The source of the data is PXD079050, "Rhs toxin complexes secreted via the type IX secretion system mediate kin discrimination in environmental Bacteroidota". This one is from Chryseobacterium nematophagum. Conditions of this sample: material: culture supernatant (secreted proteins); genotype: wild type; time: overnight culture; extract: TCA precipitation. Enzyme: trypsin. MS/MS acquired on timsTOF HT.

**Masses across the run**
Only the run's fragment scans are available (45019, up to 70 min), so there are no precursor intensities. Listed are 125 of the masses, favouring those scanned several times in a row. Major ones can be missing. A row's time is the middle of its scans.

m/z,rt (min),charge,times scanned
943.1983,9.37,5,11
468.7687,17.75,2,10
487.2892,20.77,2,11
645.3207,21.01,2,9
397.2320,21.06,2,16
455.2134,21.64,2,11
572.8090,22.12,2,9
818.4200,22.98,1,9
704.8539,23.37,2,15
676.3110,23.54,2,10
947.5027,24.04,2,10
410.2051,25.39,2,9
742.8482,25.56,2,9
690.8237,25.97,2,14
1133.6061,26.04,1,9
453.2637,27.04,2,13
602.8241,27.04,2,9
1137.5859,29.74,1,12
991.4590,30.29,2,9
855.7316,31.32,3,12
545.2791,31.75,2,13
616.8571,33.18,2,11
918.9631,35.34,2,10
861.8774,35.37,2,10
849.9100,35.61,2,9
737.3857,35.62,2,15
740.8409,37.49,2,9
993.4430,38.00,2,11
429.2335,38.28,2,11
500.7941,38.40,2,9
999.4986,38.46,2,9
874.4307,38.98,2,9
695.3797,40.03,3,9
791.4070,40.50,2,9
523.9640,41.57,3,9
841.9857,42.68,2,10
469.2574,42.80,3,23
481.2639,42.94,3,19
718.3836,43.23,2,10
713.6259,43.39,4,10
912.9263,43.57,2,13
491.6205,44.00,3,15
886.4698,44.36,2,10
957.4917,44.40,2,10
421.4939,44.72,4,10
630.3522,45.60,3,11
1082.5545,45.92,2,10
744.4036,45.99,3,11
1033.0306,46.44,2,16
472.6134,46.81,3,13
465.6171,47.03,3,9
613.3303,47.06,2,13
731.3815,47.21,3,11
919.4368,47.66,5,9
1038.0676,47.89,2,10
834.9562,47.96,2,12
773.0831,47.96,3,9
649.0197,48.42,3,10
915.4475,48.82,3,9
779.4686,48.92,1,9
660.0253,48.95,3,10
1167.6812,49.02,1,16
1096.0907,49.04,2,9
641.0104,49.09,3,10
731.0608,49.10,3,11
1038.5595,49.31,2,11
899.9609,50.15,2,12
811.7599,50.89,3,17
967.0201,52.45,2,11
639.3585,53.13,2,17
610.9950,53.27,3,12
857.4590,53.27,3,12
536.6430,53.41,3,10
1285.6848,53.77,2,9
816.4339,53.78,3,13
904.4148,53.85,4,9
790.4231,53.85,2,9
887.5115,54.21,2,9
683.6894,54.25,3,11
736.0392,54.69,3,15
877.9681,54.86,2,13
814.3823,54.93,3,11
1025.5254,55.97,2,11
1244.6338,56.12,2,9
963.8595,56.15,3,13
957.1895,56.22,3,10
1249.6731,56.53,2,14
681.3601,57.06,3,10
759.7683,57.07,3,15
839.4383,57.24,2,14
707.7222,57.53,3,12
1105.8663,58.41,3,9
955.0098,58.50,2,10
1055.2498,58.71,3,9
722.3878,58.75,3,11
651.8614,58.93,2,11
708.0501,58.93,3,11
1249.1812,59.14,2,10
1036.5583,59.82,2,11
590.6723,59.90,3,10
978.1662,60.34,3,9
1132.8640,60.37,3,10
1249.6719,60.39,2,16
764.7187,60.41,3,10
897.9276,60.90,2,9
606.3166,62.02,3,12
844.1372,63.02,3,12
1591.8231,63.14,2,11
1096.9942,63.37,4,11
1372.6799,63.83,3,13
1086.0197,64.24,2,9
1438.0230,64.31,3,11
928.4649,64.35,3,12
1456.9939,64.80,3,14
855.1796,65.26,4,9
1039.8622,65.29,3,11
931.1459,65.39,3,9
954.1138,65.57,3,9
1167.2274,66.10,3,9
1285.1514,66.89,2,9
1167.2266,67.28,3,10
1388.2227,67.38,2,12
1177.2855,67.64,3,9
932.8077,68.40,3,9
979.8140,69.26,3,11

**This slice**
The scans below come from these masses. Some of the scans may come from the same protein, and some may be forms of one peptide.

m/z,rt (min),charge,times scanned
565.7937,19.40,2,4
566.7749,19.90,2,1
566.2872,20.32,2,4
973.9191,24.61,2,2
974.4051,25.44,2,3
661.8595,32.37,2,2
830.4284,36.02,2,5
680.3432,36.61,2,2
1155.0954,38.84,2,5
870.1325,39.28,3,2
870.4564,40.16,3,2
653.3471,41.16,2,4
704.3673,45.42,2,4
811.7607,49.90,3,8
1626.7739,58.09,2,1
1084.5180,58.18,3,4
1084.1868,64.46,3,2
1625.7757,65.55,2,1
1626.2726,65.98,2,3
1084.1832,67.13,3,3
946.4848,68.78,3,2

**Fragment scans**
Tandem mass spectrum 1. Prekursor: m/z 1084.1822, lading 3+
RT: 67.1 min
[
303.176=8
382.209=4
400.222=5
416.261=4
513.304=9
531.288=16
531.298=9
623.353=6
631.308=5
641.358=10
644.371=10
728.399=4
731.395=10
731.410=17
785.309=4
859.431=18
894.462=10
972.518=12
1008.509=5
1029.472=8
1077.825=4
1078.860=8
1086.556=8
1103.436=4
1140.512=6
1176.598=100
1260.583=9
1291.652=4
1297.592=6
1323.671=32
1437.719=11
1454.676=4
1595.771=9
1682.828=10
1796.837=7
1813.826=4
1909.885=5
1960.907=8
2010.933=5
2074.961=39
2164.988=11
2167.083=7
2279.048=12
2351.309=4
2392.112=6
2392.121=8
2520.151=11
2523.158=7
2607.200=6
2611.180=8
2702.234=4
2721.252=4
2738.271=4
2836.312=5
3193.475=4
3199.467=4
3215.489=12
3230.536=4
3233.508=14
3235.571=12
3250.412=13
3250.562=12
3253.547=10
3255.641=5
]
Ions assigned:
y2+ 303.18
y3+ 416.26
y4+ 531.29
y5+ 644.37
y6+ 731.41
y7+ 894.46
y8+ 1008.51
y10+ 1176.60
y11+ 1323.67
y12+ 1437.72
y14+ 1595.77
y15+ 1682.83
y17+ 1960.91
y19+ 2164.99
y20+ 2279.05
y21+ 2392.12
y22+ 2523.16
y24+ 2738.27
b4+ 400.22
b5+ 513.30
b6+ 641.36
b7+ 728.40
b8+ 859.43
b9+ 972.52
b10+ 1086.56
b17+ 1813.83
b19+ 2074.96
b23+ 2520.15
b24+ 2607.20
y24-NH3+ 2721.25
b4-H2O+ 382.21
b6-H2O+ 623.35
b17-NH3+ 1796.84
b18-H2O+ 1909.89
b25-H2O+ 2702.23
precursor+ 3250.56
Possible sequences:
1. VQTALQSMLNGFYDSGTNFPANYSIDIQR: highly likely, 95%

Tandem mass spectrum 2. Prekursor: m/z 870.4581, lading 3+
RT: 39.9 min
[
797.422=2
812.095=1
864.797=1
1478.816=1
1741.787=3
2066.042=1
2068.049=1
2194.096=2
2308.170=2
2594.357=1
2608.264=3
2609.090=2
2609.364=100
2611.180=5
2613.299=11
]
Ions assigned: no ion series assigned
Possible sequences: no confident match

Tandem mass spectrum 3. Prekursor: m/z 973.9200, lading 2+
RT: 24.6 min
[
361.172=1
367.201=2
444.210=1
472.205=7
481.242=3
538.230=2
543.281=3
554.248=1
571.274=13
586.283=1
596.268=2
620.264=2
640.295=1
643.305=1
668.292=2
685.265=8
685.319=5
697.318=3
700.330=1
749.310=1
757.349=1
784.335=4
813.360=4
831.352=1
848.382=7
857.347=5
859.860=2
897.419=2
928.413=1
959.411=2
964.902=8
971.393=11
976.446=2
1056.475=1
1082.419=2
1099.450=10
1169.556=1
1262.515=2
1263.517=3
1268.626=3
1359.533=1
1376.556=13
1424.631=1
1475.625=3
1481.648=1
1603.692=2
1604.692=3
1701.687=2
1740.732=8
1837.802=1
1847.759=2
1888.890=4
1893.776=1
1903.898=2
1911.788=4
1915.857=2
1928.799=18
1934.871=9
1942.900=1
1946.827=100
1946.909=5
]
Ions assigned:
y3+ 367.20
y4+ 481.24
y5+ 596.27
y6+ 697.32
y7+ 857.35
y8+ 971.39
y9+ 1099.45
y10+ 1262.52
y11+ 1376.56
y12+ 1475.63
y13+ 1603.69
y14++ 859.86
y15+ 1847.76
b4+ 472.21
b5+ 571.27
b6+ 685.32
b7+ 848.38
b8+ 976.45
y9-NH3+ 1082.42
y11-NH3+ 1359.53
y14-NH3+ 1701.69
b5-NH3+ 554.25
b6-NH3+ 668.29
b7-NH3+ 831.35
b8-NH3+ 959.41
a4+ 444.21
a5+ 543.28
precursor+ 1946.83
y10+ 13C 1263.52
y13+ 13C 1604.69
Possible sequences:
1. VEDQVNYQNC[Carbamidomethyl]TDNGYK: almost certain, 99%

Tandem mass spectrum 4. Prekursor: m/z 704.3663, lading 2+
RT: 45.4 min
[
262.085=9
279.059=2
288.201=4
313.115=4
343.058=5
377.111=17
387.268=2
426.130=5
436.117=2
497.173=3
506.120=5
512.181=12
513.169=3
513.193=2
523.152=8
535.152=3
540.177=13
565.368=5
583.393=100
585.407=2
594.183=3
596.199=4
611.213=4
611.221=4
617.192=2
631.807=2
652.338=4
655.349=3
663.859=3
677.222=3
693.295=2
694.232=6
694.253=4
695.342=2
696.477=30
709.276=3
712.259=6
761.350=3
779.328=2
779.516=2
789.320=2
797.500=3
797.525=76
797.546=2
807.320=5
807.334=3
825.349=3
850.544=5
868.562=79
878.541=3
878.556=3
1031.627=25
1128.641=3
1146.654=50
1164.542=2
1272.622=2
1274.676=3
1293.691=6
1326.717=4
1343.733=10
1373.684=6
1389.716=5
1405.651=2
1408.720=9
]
Ions assigned:
y2+ 288.20
y3+ 387.27
y5+ 583.39
y6+ 696.48
y7+ 797.53
y8+ 868.56
y9+ 1031.63
y10+ 1146.65
y11+ 1293.69
b2+ 262.09
b3+ 377.11
b4+ 540.18
b5+ 611.21
b6+ 712.26
b7+ 825.35
y7-H2O+ 779.52
y8-H2O+ 850.54
y10-H2O+ 1128.64
b3-CH4SO+ 313.12
b4-NH3+ 523.15
b5-NH3+ 594.18
b6-H2O+ 694.25
b7-CH4SO+ 761.35
b7-H2O+ 807.33
a4+ 512.18
int M[Oxidation]DY 426.13
int M[Oxidation]DYA 497.17
Possible sequences:
1. NM[Oxidation]DYATLPVVLR: almost certain, 99%

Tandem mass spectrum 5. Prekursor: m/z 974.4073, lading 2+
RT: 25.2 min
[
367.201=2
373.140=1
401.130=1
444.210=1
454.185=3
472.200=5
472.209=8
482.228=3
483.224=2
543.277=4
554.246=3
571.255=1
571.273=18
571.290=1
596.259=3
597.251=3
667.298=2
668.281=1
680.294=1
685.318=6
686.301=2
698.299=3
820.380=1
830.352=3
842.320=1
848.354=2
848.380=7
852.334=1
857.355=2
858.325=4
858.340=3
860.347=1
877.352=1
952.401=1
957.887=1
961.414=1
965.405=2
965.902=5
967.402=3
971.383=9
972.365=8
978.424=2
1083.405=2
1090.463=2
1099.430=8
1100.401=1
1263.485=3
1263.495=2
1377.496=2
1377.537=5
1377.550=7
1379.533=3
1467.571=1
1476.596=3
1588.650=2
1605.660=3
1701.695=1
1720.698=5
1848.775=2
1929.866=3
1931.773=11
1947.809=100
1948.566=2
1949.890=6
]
Against scan 3, this peptide measures about 0.97 Da heavier. Recurring here: that scan's b4+, b5+, b6+, b7+ and y3+. Shifted by that mass: that scan's y4+ to 482.23, y5+ to 597.25, y6+ to 698.30, y7+ to 858.33, y8+ to 972.37.
Ions assigned:
y3+ 367.20
y4+ 482.23
y5+ 597.25
y6+ 698.30
y7+ 858.33
y8+ 972.37
y10+ 1263.50
y11+ 1377.54
y12+ 1476.60
y14++ 860.35
b4+ 472.20
b5+ 571.27
b6+ 685.32
b7+ 848.38
b9+ 1090.46
y6-H2O+ 680.29
y9-NH3+ 1083.41
y14-H2O+ 1701.70
b4-H2O+ 454.19
b5-NH3+ 554.25
b6-H2O+ 667.30
b6-NH3+ 668.28
b7-H2O+ 830.35
a4+ 444.21
a5+ 543.28
a7+ 820.38
precursor-H2O++ 965.41
precursor-NH3++ 965.90
precursor+ 1947.81
Possible sequences:
1. VEDQVNYQNC[Carbamidomethyl]TDN[Deamidated]GYK: almost certain, 98%

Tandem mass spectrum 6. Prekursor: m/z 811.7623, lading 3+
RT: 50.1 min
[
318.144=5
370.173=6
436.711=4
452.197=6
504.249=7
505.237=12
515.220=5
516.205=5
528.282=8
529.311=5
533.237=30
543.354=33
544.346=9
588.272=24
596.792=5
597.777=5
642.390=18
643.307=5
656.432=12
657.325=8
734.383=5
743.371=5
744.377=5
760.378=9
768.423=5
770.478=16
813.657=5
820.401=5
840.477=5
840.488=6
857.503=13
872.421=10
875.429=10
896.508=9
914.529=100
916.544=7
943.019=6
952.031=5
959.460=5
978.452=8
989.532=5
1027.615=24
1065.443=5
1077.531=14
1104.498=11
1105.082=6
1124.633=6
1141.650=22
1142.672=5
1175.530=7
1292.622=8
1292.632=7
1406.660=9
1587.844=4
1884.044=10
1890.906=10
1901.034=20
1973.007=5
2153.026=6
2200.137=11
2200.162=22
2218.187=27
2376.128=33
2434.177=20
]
Ions assigned:
y5+ 543.35
y6+ 656.43
y7+ 770.48
y8+ 857.50
y9+ 914.53
y10+ 1027.62
y11+ 1141.65
y18+ 1901.03
y21+ 2218.19
b4+ 370.17
b5+ 533.24
b7+ 743.37
b8+ 872.42
b12+ 1292.62
b13+ 1406.66
b18+ 1890.91
y8-NH3+ 840.49
y9-H2O+ 896.51
y11-NH3+ 1124.63
y18-NH3+ 1884.04
y21-H2O+ 2200.16
b5-H2O+ 515.22
b5-NH3+ 516.21
b10-H2O+ 1104.50
b11-H2O+ 1175.53
a5+ 505.24
int PGY 318.14
int PGYPI 528.28
int PGYPIE 657.33
Possible sequences:
1. TNPGYPIEYSAVNIGSNLPVTVK: almost certain, 99%

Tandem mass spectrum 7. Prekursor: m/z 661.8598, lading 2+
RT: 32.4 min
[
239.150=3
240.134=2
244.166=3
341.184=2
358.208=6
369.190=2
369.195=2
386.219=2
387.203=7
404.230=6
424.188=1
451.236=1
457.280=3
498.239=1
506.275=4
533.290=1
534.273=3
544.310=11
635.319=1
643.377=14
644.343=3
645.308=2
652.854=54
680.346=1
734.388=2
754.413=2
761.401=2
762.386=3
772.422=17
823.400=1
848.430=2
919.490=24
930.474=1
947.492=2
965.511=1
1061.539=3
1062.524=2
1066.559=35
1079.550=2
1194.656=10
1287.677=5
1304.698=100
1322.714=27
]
Ions assigned:
y2+ 244.17
y3+ 358.21
y4+ 457.28
y5+ 544.31
y6+ 643.38
y7+ 772.42
y8+ 919.49
y9+ 1066.56
y10+ 1194.66
b3+ 404.23
b5+ 680.35
b8+ 965.51
b9+ 1079.55
y3-NH3+ 341.18
y7-H2O+ 754.41
b2-H2O+ 239.15
b2-NH3+ 240.13
b3-H2O+ 386.22
b3-NH3+ 387.20
b4-H2O+ 533.29
b4-NH3+ 534.27
b6-H2O+ 761.40
b6-NH3+ 762.39
b7-H2O+ 848.43
b8-H2O+ 947.49
b9-H2O+ 1061.54
b9-NH3+ 1062.52
precursor-H2O++ 652.85
precursor+ 1322.71
int FFE 424.19
Possible sequences:
1. QKFFEVSVNPK: almost certain, 99%

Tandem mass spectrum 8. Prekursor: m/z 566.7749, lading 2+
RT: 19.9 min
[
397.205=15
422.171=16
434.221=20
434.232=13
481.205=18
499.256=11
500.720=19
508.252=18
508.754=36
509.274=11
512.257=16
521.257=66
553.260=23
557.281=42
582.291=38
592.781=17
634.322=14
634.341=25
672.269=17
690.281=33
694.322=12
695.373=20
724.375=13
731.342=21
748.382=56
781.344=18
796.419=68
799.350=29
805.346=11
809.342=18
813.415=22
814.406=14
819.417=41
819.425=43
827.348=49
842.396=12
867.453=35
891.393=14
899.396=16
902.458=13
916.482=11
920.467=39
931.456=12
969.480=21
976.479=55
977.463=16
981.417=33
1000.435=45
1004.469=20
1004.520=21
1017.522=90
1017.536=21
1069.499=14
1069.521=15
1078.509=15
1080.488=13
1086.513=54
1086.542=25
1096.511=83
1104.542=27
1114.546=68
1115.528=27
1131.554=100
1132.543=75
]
Ions assigned:
y4+ 434.22
y5+ 521.26
y6+ 634.34
y7+ 748.38
y8+ 819.43
y9+ 920.47
y10+ 1017.52
y9-H2O+ 902.46
b5-H2O+ 481.21
precursor+ 1132.54
Possible sequences:
1. N[Deamidated]PTANISASQ[Deamidated]K: more likely than not, 70%
2. NPTANISASQ[Deamidated]K at M+1: less likely, 30%
The 1 Da shift has two readings: isotope or deamidation.

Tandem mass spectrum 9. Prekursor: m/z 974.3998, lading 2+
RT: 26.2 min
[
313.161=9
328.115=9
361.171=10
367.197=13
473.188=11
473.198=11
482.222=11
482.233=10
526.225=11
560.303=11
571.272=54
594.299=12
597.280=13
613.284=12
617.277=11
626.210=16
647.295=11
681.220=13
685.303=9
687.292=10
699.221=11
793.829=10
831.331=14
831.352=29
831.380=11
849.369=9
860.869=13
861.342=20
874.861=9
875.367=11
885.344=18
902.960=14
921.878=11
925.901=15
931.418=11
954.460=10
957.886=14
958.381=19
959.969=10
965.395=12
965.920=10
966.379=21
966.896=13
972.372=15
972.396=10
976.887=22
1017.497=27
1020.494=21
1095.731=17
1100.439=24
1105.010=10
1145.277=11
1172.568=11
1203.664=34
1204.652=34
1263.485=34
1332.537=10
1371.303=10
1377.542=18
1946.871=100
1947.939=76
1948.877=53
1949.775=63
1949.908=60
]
The same precursor as scan 5. Recurring here: scan 5's b5+, b6+, y3+, y4+, y8+, y10+ and y11+.
Ions assigned:
y3+ 367.20
y4+ 482.22
y8+ 972.37
y9+ 1100.44
y10+ 1263.49
y11+ 1377.54
b5+ 571.27
b6+ 685.30
y13-H2O++ 793.83
b7-NH3+ 831.35
precursor-H2O++ 965.40
Possible sequences:
1. VEDQVNYQNC[Carbamidomethyl]TDN[Deamidated]GYK: more likely than not, 75%
2. other: less likely, 25%

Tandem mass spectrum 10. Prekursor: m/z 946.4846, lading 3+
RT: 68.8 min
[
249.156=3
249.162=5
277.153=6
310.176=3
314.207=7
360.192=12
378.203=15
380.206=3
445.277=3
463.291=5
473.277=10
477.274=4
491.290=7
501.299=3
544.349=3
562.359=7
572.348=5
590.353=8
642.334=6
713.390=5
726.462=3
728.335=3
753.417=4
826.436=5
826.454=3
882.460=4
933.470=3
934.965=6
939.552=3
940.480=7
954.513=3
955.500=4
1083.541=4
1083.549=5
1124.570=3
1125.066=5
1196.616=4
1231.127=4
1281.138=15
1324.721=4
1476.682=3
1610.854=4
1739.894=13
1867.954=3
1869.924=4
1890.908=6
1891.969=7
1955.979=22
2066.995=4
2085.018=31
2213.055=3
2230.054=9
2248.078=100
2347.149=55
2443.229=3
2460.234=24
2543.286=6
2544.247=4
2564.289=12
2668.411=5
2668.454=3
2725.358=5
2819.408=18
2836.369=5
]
Ions assigned:
y2+ 310.18
y5+ 642.33
y7+ 826.45
y8+ 954.51
y9+ 1083.55
y10+ 1196.62
y11+ 1324.72
y12++ 713.39
y14+ 1610.85
y15+ 1739.89
y16++ 934.97
y17+ 1955.98
y18+ 2085.02
y19+ 2248.08
y20+ 2347.15
y21+ 2460.23
y22++ 1281.14
b2+ 277.15
b3+ 378.20
b4+ 491.29
b5+ 590.35
b6+ 753.42
b7+ 882.46
y18-H2O+ 2067.00
y19-H2O+ 2230.05
y21-NH3+ 2443.23
y22-H2O+ 2543.29
y22-NH3+ 2544.25
b3-H2O+ 360.19
b4-H2O+ 473.28
b5-H2O+ 572.35
b16-H2O++ 933.47
a2+ 249.16
a4+ 463.29
a5+ 562.36
precursor-H2O+++ 940.48
int TLV 314.21
int YTLV 477.27
Possible sequences:
1. LYTLVYESEENATKIEQALNFAYK: highly likely, 90%

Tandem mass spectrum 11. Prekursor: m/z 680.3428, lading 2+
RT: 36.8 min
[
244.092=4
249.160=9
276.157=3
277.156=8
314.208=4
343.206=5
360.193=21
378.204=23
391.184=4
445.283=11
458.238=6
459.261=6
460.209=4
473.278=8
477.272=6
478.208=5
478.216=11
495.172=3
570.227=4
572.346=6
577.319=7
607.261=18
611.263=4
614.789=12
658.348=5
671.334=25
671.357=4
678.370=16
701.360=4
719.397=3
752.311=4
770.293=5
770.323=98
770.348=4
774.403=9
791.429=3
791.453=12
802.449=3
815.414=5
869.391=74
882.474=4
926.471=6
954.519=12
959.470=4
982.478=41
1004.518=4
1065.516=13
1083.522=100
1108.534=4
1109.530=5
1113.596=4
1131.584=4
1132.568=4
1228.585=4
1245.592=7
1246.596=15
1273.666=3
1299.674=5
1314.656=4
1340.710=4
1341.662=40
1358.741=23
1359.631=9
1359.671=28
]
Ions assigned:
y2+ 276.16
y3+ 391.18
y4+ 478.22
y5+ 607.26
y6+ 770.32
y7+ 869.39
y8+ 982.48
y9+ 1083.52
y10+ 1246.60
b2+ 277.16
b3+ 378.20
y4-H2O+ 460.21
y6-H2O+ 752.31
y9-H2O+ 1065.52
y10-H2O+ 1228.59
y10-H2O++ 614.79
b3-H2O+ 360.19
b4-H2O+ 473.28
b5-H2O+ 572.35
a2+ 249.16
precursor-H2O++ 671.33
precursor+ 1359.67
int TLV 314.21
int YTLV 477.27
int YESD 495.17
Possible sequences:
1. LYTLVYESDEK: almost certain, 99%
Probably mixed in: AGDYYLTITESK/2 at m/z 680.84, with b3+ 244.09, y5+ 577.32, y6+ 678.37, y7+ 791.45, y8+ 954.52

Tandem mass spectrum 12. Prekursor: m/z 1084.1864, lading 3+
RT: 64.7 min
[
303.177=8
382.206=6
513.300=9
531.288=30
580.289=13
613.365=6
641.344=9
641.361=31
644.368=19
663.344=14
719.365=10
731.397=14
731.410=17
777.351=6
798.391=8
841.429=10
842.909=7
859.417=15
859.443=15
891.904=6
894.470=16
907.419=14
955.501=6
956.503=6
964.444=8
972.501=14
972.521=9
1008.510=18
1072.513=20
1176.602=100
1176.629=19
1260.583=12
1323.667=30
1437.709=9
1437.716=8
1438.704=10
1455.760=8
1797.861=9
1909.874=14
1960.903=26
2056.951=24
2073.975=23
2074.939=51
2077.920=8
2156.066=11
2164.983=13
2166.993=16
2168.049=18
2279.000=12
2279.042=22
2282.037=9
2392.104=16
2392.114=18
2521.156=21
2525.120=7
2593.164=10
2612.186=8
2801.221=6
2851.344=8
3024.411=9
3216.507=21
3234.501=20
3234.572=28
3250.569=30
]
The same precursor as scan 1, but 2 min earlier. Shared peaks include scan 1's y8+, y10+, y11+, y12+, y17+, y19+, y20+ and y21+.
Ions assigned:
y2+ 303.18
y4+ 531.29
y5+ 644.37
y6+ 731.41
y7+ 894.47
y8+ 1008.51
y10+ 1176.60
y11+ 1323.67
y12+ 1437.71
y12++ 719.37
y14++ 798.39
y16+ 1797.86
y17+ 1960.90
y19+ 2164.98
y20+ 2279.04
y21+ 2392.11
y25+ 2851.34
b5+ 513.30
b6+ 641.36
b8+ 859.44
b9+ 972.52
b19+ 2074.94
y10-NH3++ 580.29
y23-NH3+ 2593.16
b4-H2O+ 382.21
b8-H2O+ 841.43
b9-NH3+ 955.50
b18-H2O+ 1909.87
b19-H2O+ 2056.95
a6+ 613.37
b9-NH3+ 13C 956.50
y12+ 13C 1438.70
Possible sequences:
1. VQTALQSMLNGFYDSGTNFPANYSIDIQR: highly likely, 85%
2. VQTALQAM[Oxidation]LNGFYDSGTNFPANYSIDIQR: less likely, 10%
More than one peptide fits the precursor and some of the fragments.

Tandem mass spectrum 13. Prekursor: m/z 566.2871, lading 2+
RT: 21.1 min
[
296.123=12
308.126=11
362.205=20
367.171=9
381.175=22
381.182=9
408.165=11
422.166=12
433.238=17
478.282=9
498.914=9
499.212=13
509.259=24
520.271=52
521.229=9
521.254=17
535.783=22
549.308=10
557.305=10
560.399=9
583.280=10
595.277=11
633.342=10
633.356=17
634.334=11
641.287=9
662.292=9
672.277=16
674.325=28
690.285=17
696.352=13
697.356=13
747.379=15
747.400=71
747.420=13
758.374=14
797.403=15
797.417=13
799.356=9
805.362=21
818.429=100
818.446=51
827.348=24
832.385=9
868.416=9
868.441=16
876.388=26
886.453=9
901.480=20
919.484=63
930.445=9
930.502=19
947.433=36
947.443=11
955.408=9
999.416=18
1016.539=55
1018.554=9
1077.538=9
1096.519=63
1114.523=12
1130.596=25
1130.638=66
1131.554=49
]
Ions assigned:
y3+ 362.21
y4+ 433.24
y5+ 520.27
y6+ 633.36
y7+ 747.40
y8+ 818.43
y9+ 919.48
y10+ 1016.54
b5+ 499.21
y9-H2O+ 901.48
b3-H2O+ 296.12
b6-NH3+ 595.28
Possible sequences:
1. N[Deamidated]PTANISASQK: highly likely, 95%

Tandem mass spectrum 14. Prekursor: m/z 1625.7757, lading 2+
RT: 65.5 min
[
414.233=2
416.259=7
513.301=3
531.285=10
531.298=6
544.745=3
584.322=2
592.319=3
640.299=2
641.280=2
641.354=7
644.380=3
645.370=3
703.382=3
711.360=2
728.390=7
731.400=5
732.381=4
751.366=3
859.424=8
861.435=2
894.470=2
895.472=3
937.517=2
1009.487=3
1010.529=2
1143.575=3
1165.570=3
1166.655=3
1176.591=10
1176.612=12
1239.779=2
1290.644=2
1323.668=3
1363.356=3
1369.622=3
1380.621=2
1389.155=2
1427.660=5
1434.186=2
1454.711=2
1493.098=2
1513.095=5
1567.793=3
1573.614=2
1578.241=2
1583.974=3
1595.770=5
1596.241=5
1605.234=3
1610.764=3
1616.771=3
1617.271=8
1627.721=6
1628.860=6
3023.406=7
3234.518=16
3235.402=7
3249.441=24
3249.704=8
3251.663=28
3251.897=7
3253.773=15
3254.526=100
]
Same neutral mass as scan 12, at another charge. Shared peaks include scan 12's b5+, b6+, b8+, y4+, y6+, y7+, y10+ and y11+.
Ions assigned:
y3+ 416.26
y4+ 531.29
y6+ 731.40
y7+ 894.47
y10+ 1176.59
y11+ 1323.67
y14+ 1595.77
y24++ 1369.62
y27+ 3023.41
b5+ 513.30
b6+ 641.35
b7+ 728.39
b8+ 859.42
b11+ 1143.58
b12+ 1290.64
b7-NH3+ 711.36
precursor-H2O++ 1616.77
int QTAL 414.23
precursor-H2O++ 13C 1617.27
Possible sequences:
1. VQTALQSMLNGFYDSGTNFPANYSIDIQR: almost certain, 99%

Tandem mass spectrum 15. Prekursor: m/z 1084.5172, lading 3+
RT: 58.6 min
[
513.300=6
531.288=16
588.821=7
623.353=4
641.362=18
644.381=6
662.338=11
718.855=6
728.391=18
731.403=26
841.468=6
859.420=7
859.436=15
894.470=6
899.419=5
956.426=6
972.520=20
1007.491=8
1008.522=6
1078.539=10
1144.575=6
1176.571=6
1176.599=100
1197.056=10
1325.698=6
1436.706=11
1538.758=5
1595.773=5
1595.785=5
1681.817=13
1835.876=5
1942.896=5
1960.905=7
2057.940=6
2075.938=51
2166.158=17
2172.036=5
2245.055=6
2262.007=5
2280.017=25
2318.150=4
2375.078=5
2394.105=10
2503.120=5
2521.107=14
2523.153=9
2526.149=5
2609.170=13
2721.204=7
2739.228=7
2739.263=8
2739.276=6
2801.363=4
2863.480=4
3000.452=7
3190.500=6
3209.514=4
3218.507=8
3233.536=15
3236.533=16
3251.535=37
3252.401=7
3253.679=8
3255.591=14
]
Compared with scan 12, the neutral mass is about 0.99 Da heavier. Shared peaks include scan 12's b9+, y4+, y5+, y6+, y7+, y8+, y10+ and y17+. Moved by the same mass: scan 12's b19+ to 2075.94, y20+ to 2280.02.
Ions assigned:
y4+ 531.29
y5+ 644.38
y6+ 731.40
y7+ 894.47
y8+ 1008.52
y10+ 1176.60
y11++ 662.34
y13+ 1538.76
y14+ 1595.79
y16++ 899.42
y17+ 1960.91
y20+ 2280.02
y21++ 1197.06
y24+ 2739.23
b5+ 513.30
b6+ 641.36
b7+ 728.39
b8+ 859.44
b9+ 972.52
b11+ 1144.58
b19+ 2075.94
b23+ 2521.11
y17-H2O+ 1942.90
y20-H2O+ 2262.01
y21-H2O+ 2375.08
b6-H2O+ 623.35
b13-H2O+ 1436.71
b19-H2O+ 2057.94
b23-H2O+ 2503.12
precursor+ 3251.54
Possible sequences:
1. VQTALQSMLN[Deamidated]GFYDSGTNFPANYSIDIQR: highly likely, 95%

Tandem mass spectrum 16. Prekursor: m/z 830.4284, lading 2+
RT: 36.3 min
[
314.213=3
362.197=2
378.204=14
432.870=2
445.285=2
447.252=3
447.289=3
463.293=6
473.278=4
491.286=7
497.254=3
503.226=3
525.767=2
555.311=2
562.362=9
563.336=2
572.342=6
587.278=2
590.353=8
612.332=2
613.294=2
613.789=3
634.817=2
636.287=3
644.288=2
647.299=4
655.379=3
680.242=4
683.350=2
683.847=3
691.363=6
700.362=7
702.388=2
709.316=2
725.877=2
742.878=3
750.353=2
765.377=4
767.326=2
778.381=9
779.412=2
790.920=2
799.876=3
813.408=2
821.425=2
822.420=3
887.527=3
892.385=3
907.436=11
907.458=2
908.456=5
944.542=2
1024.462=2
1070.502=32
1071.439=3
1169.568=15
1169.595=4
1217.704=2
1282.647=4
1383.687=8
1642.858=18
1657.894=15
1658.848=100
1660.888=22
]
Against scan 11, the neutral mass is about 300.17 Da heavier. The peaks in common include that scan's b3+. Shifted by that mass: scan 11's y3+ to 691.36 (y6+ here), y4+ to 778.38 (y7+ here), y5+ to 907.44 (y8+ here), y6+ to 1070.50 (y9+ here), y7+ to 1169.57 (y10+ here).
Ions assigned:
y4+ 447.29
y6+ 691.36
y7+ 778.38
y8+ 907.44
y9+ 1070.50
y10+ 1169.57
y11+ 1282.65
y12+ 1383.69
b3+ 378.20
b4+ 491.29
b5+ 590.35
y12-H2O++ 683.35
y12-NH3++ 683.85
y13-NH3++ 765.38
b4-H2O+ 473.28
b5-H2O+ 572.34
a4+ 463.29
a5+ 562.36
precursor-H2O++ 821.43
Possible sequences:
1. LYTLVYESDEKATK: almost certain, 99%

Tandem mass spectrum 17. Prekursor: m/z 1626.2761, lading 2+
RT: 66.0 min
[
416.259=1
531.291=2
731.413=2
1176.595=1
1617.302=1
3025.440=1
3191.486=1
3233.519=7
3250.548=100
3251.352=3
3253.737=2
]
Ions assigned:
y3+ 416.26
y4+ 531.29
y6+ 731.41
y10+ 1176.60
Possible sequences:
1. VQTALQSMLN[Deamidated]GFYDSGTNFPANYSIDIQR: less likely, 25%
2. VQTALQSMLNGFYDSGTNFPANYSIDIQR at M+1: less likely, 5%
3. VQ[Deamidated]TALQSMLNGFYDSGTNFPANYSIDIQR: less likely, 5%
4. VQTALQ[Deamidated]SMLNGFYDSGTNFPANYSIDIQR: less likely, 5%
5. other: about even, 60%

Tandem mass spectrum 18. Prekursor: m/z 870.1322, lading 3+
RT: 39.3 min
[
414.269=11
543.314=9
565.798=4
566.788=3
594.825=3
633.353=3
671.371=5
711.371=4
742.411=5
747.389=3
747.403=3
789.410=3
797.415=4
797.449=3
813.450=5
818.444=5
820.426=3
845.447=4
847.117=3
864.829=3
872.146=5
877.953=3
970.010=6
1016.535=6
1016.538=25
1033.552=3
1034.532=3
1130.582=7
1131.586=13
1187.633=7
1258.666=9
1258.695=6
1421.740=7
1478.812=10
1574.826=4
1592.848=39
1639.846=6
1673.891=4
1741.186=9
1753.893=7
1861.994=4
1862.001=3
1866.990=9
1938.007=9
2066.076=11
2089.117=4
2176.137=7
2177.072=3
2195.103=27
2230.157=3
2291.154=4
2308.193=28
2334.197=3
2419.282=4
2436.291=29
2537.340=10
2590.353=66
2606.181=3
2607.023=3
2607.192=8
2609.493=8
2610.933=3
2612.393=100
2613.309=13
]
Against scan 13, this peptide measures about 1476.82 Da heavier. Recurring here: that scan's y6+, y7+, y8+ and y10+.
Ions assigned:
y6+ 633.35
y7+ 747.40
y8+ 818.44
y10+ 1016.54
y11+ 1130.58
y11++ 565.80
y12+ 1258.67
y13+ 1421.74
y13++ 711.37
y15+ 1639.85
y15++ 820.43
y16+ 1753.89
y17+ 1866.99
y18+ 1938.01
y19+ 2066.08
y19++ 1033.55
y20+ 2195.10
y21+ 2308.19
y22+ 2436.29
y23+ 2537.34
b4+ 414.27
b5+ 543.31
b6+ 671.37
b7+ 742.41
b11+ 1187.63
b13+ 1478.81
b14+ 1592.85
b15++ 845.45
b17+ 1861.99
b19+ 2089.12
b20+ 2176.14
b22+ 2334.20
y20-H2O+ 2177.07
y21-NH3+ 2291.15
y22-NH3+ 2419.28
b14-H2O+ 1574.83
b21-NH3+ 2230.16
Possible sequences:
1. ATKIEQALNFAYKNPTANISASQK: almost certain, 99%

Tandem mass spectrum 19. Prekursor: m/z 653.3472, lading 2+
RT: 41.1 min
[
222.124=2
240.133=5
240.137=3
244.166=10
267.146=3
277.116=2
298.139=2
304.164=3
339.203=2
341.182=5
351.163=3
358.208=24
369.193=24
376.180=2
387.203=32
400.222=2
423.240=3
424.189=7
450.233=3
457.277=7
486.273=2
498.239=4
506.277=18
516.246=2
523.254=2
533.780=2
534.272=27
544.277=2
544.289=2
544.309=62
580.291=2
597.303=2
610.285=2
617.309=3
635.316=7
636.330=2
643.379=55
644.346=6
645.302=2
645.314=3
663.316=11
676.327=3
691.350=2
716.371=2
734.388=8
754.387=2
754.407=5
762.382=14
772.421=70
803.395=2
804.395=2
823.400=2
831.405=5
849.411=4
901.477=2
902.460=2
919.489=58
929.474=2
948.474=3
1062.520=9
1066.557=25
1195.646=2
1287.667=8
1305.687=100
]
Compared with scan 7, the neutral mass is about 17.03 Da lighter. Recurring here: that scan's y2+, y3+, y4+, y5+, y6+, y7+, y8+ and y9+. Moved by the same mass: scan 7's b3+ to 387.20, b5+ to 663.32, b8+ to 948.47, b9+ to 1062.52.
Ions assigned:
y2+ 244.17
y3+ 358.21
y4+ 457.28
y5+ 544.31
y6+ 643.38
y7+ 772.42
y8+ 919.49
y9+ 1066.56
y9++ 533.78
b2+ 240.13
b3+ 387.20
b4+ 534.27
b5+ 663.32
b6+ 762.38
b7+ 849.41
b8+ 948.47
b9+ 1062.52
b10++ 580.29
y3-NH3+ 341.18
y7-H2O+ 754.41
y8-H2O+ 901.48
y8-NH3+ 902.46
b2-H2O+ 222.12
b3-H2O+ 369.19
b5-H2O+ 645.30
b7-H2O+ 831.41
b9-NH3++ 523.25
a4+ 506.28
a5+ 635.32
a6+ 734.39
precursor-H2O++ 644.35
precursor+ 1305.69
int FE 277.12
int VSVN 400.22
int KFF 423.24
int FFE 424.19
Possible sequences:
1. [Gln->pyro-Glu]-QKFFEVSVNPK: almost certain, 99%

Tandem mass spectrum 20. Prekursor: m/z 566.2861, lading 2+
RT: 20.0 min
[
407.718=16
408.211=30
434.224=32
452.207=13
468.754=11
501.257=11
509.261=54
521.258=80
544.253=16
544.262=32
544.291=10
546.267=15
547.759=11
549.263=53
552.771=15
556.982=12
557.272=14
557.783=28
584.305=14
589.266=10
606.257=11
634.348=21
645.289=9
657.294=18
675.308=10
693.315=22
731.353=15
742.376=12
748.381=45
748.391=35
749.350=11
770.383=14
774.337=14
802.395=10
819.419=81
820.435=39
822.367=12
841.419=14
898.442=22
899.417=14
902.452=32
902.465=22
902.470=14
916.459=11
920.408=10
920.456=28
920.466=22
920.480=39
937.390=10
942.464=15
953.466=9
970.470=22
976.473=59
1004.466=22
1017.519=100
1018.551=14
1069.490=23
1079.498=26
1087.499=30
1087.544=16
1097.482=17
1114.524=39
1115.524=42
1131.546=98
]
Ions assigned:
y4+ 434.22
y5+ 521.26
y7+ 748.38
y8+ 819.42
y9+ 920.47
y10+ 1017.52
y10++ 509.26
y7-NH3+ 731.35
y8-NH3+ 802.40
y9-H2O+ 902.45
int PTANIS 584.31
Possible sequences:
1. NPTANISASQ[Deamidated]K: highly likely, 95%

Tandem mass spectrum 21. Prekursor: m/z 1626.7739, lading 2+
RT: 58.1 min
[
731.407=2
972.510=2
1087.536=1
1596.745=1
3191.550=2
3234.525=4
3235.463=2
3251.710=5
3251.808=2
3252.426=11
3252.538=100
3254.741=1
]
Ions assigned:
y6+ 731.41
b9+ 972.51
b10+ 1087.54
Possible sequences:
1. VQTALQSMLN[Deamidated]GFYDSGTNFPANYSIDIQR at M+1: less likely, 20%
2. VQTALQSMLN[Deamidated]GFYDSGTN[Deamidated]FPANYSIDIQR: less likely, 20%
3. VQTALQSMLN[Deamidated]GFYDSGTNFPAN[Deamidated]YSIDIQR: less likely, 15%
4. other: about even, 45%

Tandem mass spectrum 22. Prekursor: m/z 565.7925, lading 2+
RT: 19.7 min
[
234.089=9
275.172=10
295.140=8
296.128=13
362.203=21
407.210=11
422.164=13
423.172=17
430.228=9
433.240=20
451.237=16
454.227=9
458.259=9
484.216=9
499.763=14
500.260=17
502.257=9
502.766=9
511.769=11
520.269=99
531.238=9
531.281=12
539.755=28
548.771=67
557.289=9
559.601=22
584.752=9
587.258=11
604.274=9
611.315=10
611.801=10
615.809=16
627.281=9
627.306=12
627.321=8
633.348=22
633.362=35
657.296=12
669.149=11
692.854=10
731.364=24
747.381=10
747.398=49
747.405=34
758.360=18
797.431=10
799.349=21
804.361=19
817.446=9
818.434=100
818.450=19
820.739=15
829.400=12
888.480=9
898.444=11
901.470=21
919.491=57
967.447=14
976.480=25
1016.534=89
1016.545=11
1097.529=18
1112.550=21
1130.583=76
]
Relative to scan 20, the neutral mass is about 0.99 Da lighter. Shifted by that mass: scan 20's y4+ to 433.24, y5+ to 520.27, y7+ to 747.40, y8+ to 818.43, y9+ to 919.49.
Ions assigned:
y2+ 275.17
y3+ 362.20
y4+ 433.24
y5+ 520.27
y6+ 633.36
y7+ 747.40
y8+ 818.43
y9+ 919.49
y10+ 1016.53
b6+ 611.32
y5-H2O+ 502.26
y9-H2O+ 901.47
y9-H2O++ 451.24
y10-H2O++ 499.76
y10-NH3++ 500.26
b3-H2O+ 295.14
b3-NH3+ 296.13
b10-NH3+ 967.45
precursor+ 1130.58
Possible sequences:
1. NPTANISASQK: almost certain, 99%

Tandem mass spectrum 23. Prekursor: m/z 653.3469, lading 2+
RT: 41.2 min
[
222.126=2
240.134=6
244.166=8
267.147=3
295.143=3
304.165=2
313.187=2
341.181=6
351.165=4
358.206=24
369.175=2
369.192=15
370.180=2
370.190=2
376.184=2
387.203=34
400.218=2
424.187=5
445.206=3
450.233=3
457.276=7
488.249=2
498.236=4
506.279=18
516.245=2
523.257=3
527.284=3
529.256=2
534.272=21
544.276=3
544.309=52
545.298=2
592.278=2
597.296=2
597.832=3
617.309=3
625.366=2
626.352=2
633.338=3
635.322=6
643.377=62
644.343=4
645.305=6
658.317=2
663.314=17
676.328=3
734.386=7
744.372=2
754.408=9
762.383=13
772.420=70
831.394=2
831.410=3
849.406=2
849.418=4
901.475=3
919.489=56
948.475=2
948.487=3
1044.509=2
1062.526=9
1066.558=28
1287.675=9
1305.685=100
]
The same precursor as scan 19 and at about the same time. The peaks in common include scan 19's y2+, y3+, y4+, y5+, y6+, y7+, y8+ and y9+.
Ions assigned:
y2+ 244.17
y3+ 358.21
y4+ 457.28
y5+ 544.31
y6+ 643.38
y7+ 772.42
y8+ 919.49
y9+ 1066.56
y10++ 597.83
b2+ 240.13
b3+ 387.20
b4+ 534.27
b5+ 663.31
b6+ 762.38
b7+ 849.42
b8+ 948.49
b9+ 1062.53
y3-NH3+ 341.18
y5-NH3+ 527.28
y6-H2O+ 625.37
y6-NH3+ 626.35
y6-H2O++ 313.19
y7-H2O+ 754.41
y8-H2O+ 901.48
b2-H2O+ 222.13
b3-H2O+ 369.19
b3-NH3+ 370.18
b5-H2O+ 645.31
b6-H2O+ 744.37
b7-H2O+ 831.41
b9-H2O+ 1044.51
b9-NH3++ 523.26
a4+ 506.28
a5+ 635.32
a6+ 734.39
precursor-H2O++ 644.34
precursor+ 1305.69
int FF-CO 267.15
int FF 295.14
int FEV 376.18
int VSVN 400.22
int FFE 424.19
Possible sequences:
1. [Gln->pyro-Glu]-QKFFEVSVNPK: almost certain, 99%

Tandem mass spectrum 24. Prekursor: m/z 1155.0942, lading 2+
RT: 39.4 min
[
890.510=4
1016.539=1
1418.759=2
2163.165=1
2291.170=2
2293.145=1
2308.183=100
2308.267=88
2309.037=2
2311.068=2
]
Ions assigned:
y10+ 1016.54
Possible sequences:
1. IEQ[Deamidated]ALNFAYKNPTANISASQK: less likely, 25%
2. IEQALN[Deamidated]FAYKNPTANISASQK: less likely, 15%
3. IEQALNFAYKNPTANISASQK at M+1: less likely, 5%
4. other: about even, 55%

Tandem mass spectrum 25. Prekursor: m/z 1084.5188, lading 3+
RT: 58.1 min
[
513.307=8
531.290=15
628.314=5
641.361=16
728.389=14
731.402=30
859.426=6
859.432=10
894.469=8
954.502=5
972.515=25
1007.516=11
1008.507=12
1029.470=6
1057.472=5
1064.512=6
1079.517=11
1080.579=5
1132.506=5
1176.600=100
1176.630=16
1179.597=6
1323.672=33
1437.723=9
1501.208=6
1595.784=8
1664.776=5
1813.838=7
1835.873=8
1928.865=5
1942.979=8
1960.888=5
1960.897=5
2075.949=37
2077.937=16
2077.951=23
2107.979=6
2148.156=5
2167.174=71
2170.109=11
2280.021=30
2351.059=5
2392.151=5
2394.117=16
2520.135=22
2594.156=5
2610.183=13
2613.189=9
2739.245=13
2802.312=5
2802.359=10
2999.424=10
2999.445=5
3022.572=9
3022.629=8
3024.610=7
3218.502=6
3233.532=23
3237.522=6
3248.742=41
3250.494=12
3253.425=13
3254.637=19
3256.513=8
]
Same precursor as scan 15 and at about the same time. The peaks in common include scan 15's y6+, y7+, y8+, y10+, y14+, y17+, y20+ and y24+.
Ions assigned:
y4+ 531.29
y6+ 731.40
y7+ 894.47
y8+ 1008.51
y10+ 1176.60
y11+ 1323.67
y12+ 1437.72
y14+ 1595.78
y17+ 1960.90
y18+ 2107.98
y20+ 2280.02
y24+ 2739.25
b5+ 513.31
b6+ 641.36
b7+ 728.39
b8+ 859.43
b9+ 972.52
b18+ 1928.87
b19+ 2075.95
y15-H2O+ 1664.78
y23-NH3+ 2594.16
b9-H2O+ 954.50
Possible sequences:
1. VQTALQSMLN[Deamidated]GFYDSGTNFPANYSIDIQR: highly likely, 90%

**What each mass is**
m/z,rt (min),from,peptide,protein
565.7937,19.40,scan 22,NPTANISASQK,Thiol-activated cytolysin (A0A3M7LGC3)
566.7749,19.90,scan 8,N[Deamidated]PTANISASQ[Deamidated]K (uncertain),Thiol-activated cytolysin (A0A3M7LGC3)
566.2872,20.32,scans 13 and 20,N[Deamidated]PTANISASQK,Thiol-activated cytolysin (A0A3M7LGC3)
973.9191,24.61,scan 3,VEDQVNYQNC[Carbamidomethyl]TDNGYK,Thiol-activated cytolysin (A0A3M7LGC3)
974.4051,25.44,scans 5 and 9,VEDQVNYQNC[Carbamidomethyl]TDN[Deamidated]GYK,Thiol-activated cytolysin (A0A3M7LGC3)
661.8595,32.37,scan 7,QKFFEVSVNPK,Thiol-activated cytolysin (A0A3M7LGC3)
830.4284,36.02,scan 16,LYTLVYESDEKATK,Thiol-activated cytolysin (A0A3M7LGC3)
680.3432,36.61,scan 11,LYTLVYESDEK,Thiol-activated cytolysin (A0A3M7LGC3)
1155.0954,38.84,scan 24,IEQ[Deamidated]ALNFAYKNPTANISASQK (only a guess),"Thiol-activated cytolysin (A0A3M7LGC3), if the peptide is right"
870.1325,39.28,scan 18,ATKIEQALNFAYKNPTANISASQK,Thiol-activated cytolysin (A0A3M7LGC3)
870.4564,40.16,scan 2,unlabelled,-
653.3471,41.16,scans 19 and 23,[Gln->pyro-Glu]-QKFFEVSVNPK,Thiol-activated cytolysin (A0A3M7LGC3)
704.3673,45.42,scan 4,NM[Oxidation]DYATLPVVLR,Thiol-activated cytolysin (A0A3M7LGC3)
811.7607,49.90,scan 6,TNPGYPIEYSAVNIGSNLPVTVK,Thiol-activated cytolysin (A0A3M7LGC3)
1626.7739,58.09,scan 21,VQTALQSMLN[Deamidated]GFYDSGTNFPANYSIDIQR at M+1 (only a guess),"Thiol-activated cytolysin (A0A3M7LGC3), if the peptide is right"
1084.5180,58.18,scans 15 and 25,VQTALQSMLN[Deamidated]GFYDSGTNFPANYSIDIQR,Thiol-activated cytolysin (A0A3M7LGC3)
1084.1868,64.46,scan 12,VQTALQSMLNGFYDSGTNFPANYSIDIQR,Thiol-activated cytolysin (A0A3M7LGC3)
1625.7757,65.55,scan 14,VQTALQSMLNGFYDSGTNFPANYSIDIQR,Thiol-activated cytolysin (A0A3M7LGC3)
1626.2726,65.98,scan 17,VQTALQSMLN[Deamidated]GFYDSGTNFPANYSIDIQR (only a guess),"Thiol-activated cytolysin (A0A3M7LGC3), if the peptide is right"
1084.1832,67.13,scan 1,VQTALQSMLNGFYDSGTNFPANYSIDIQR,Thiol-activated cytolysin (A0A3M7LGC3)
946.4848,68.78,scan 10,LYTLVYESEENATKIEQALNFAYK,Streptolysin O (A0A3M7LEK3)

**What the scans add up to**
- Scans 1, 3, 4, 5, 6, 7, 8, 11, 12, 13, 14, 15, 16, 18, 19, 20, 22, 23 and 25: 9 peptides of Thiol-activated cytolysin (D1632_04110, A0A3M7LGC3). These scans cover residues 147-175, 219-229, 269-303, 355-393 and 398-409 of its 535 residues. Scans 9, 17, 21 and 24 may belong here too.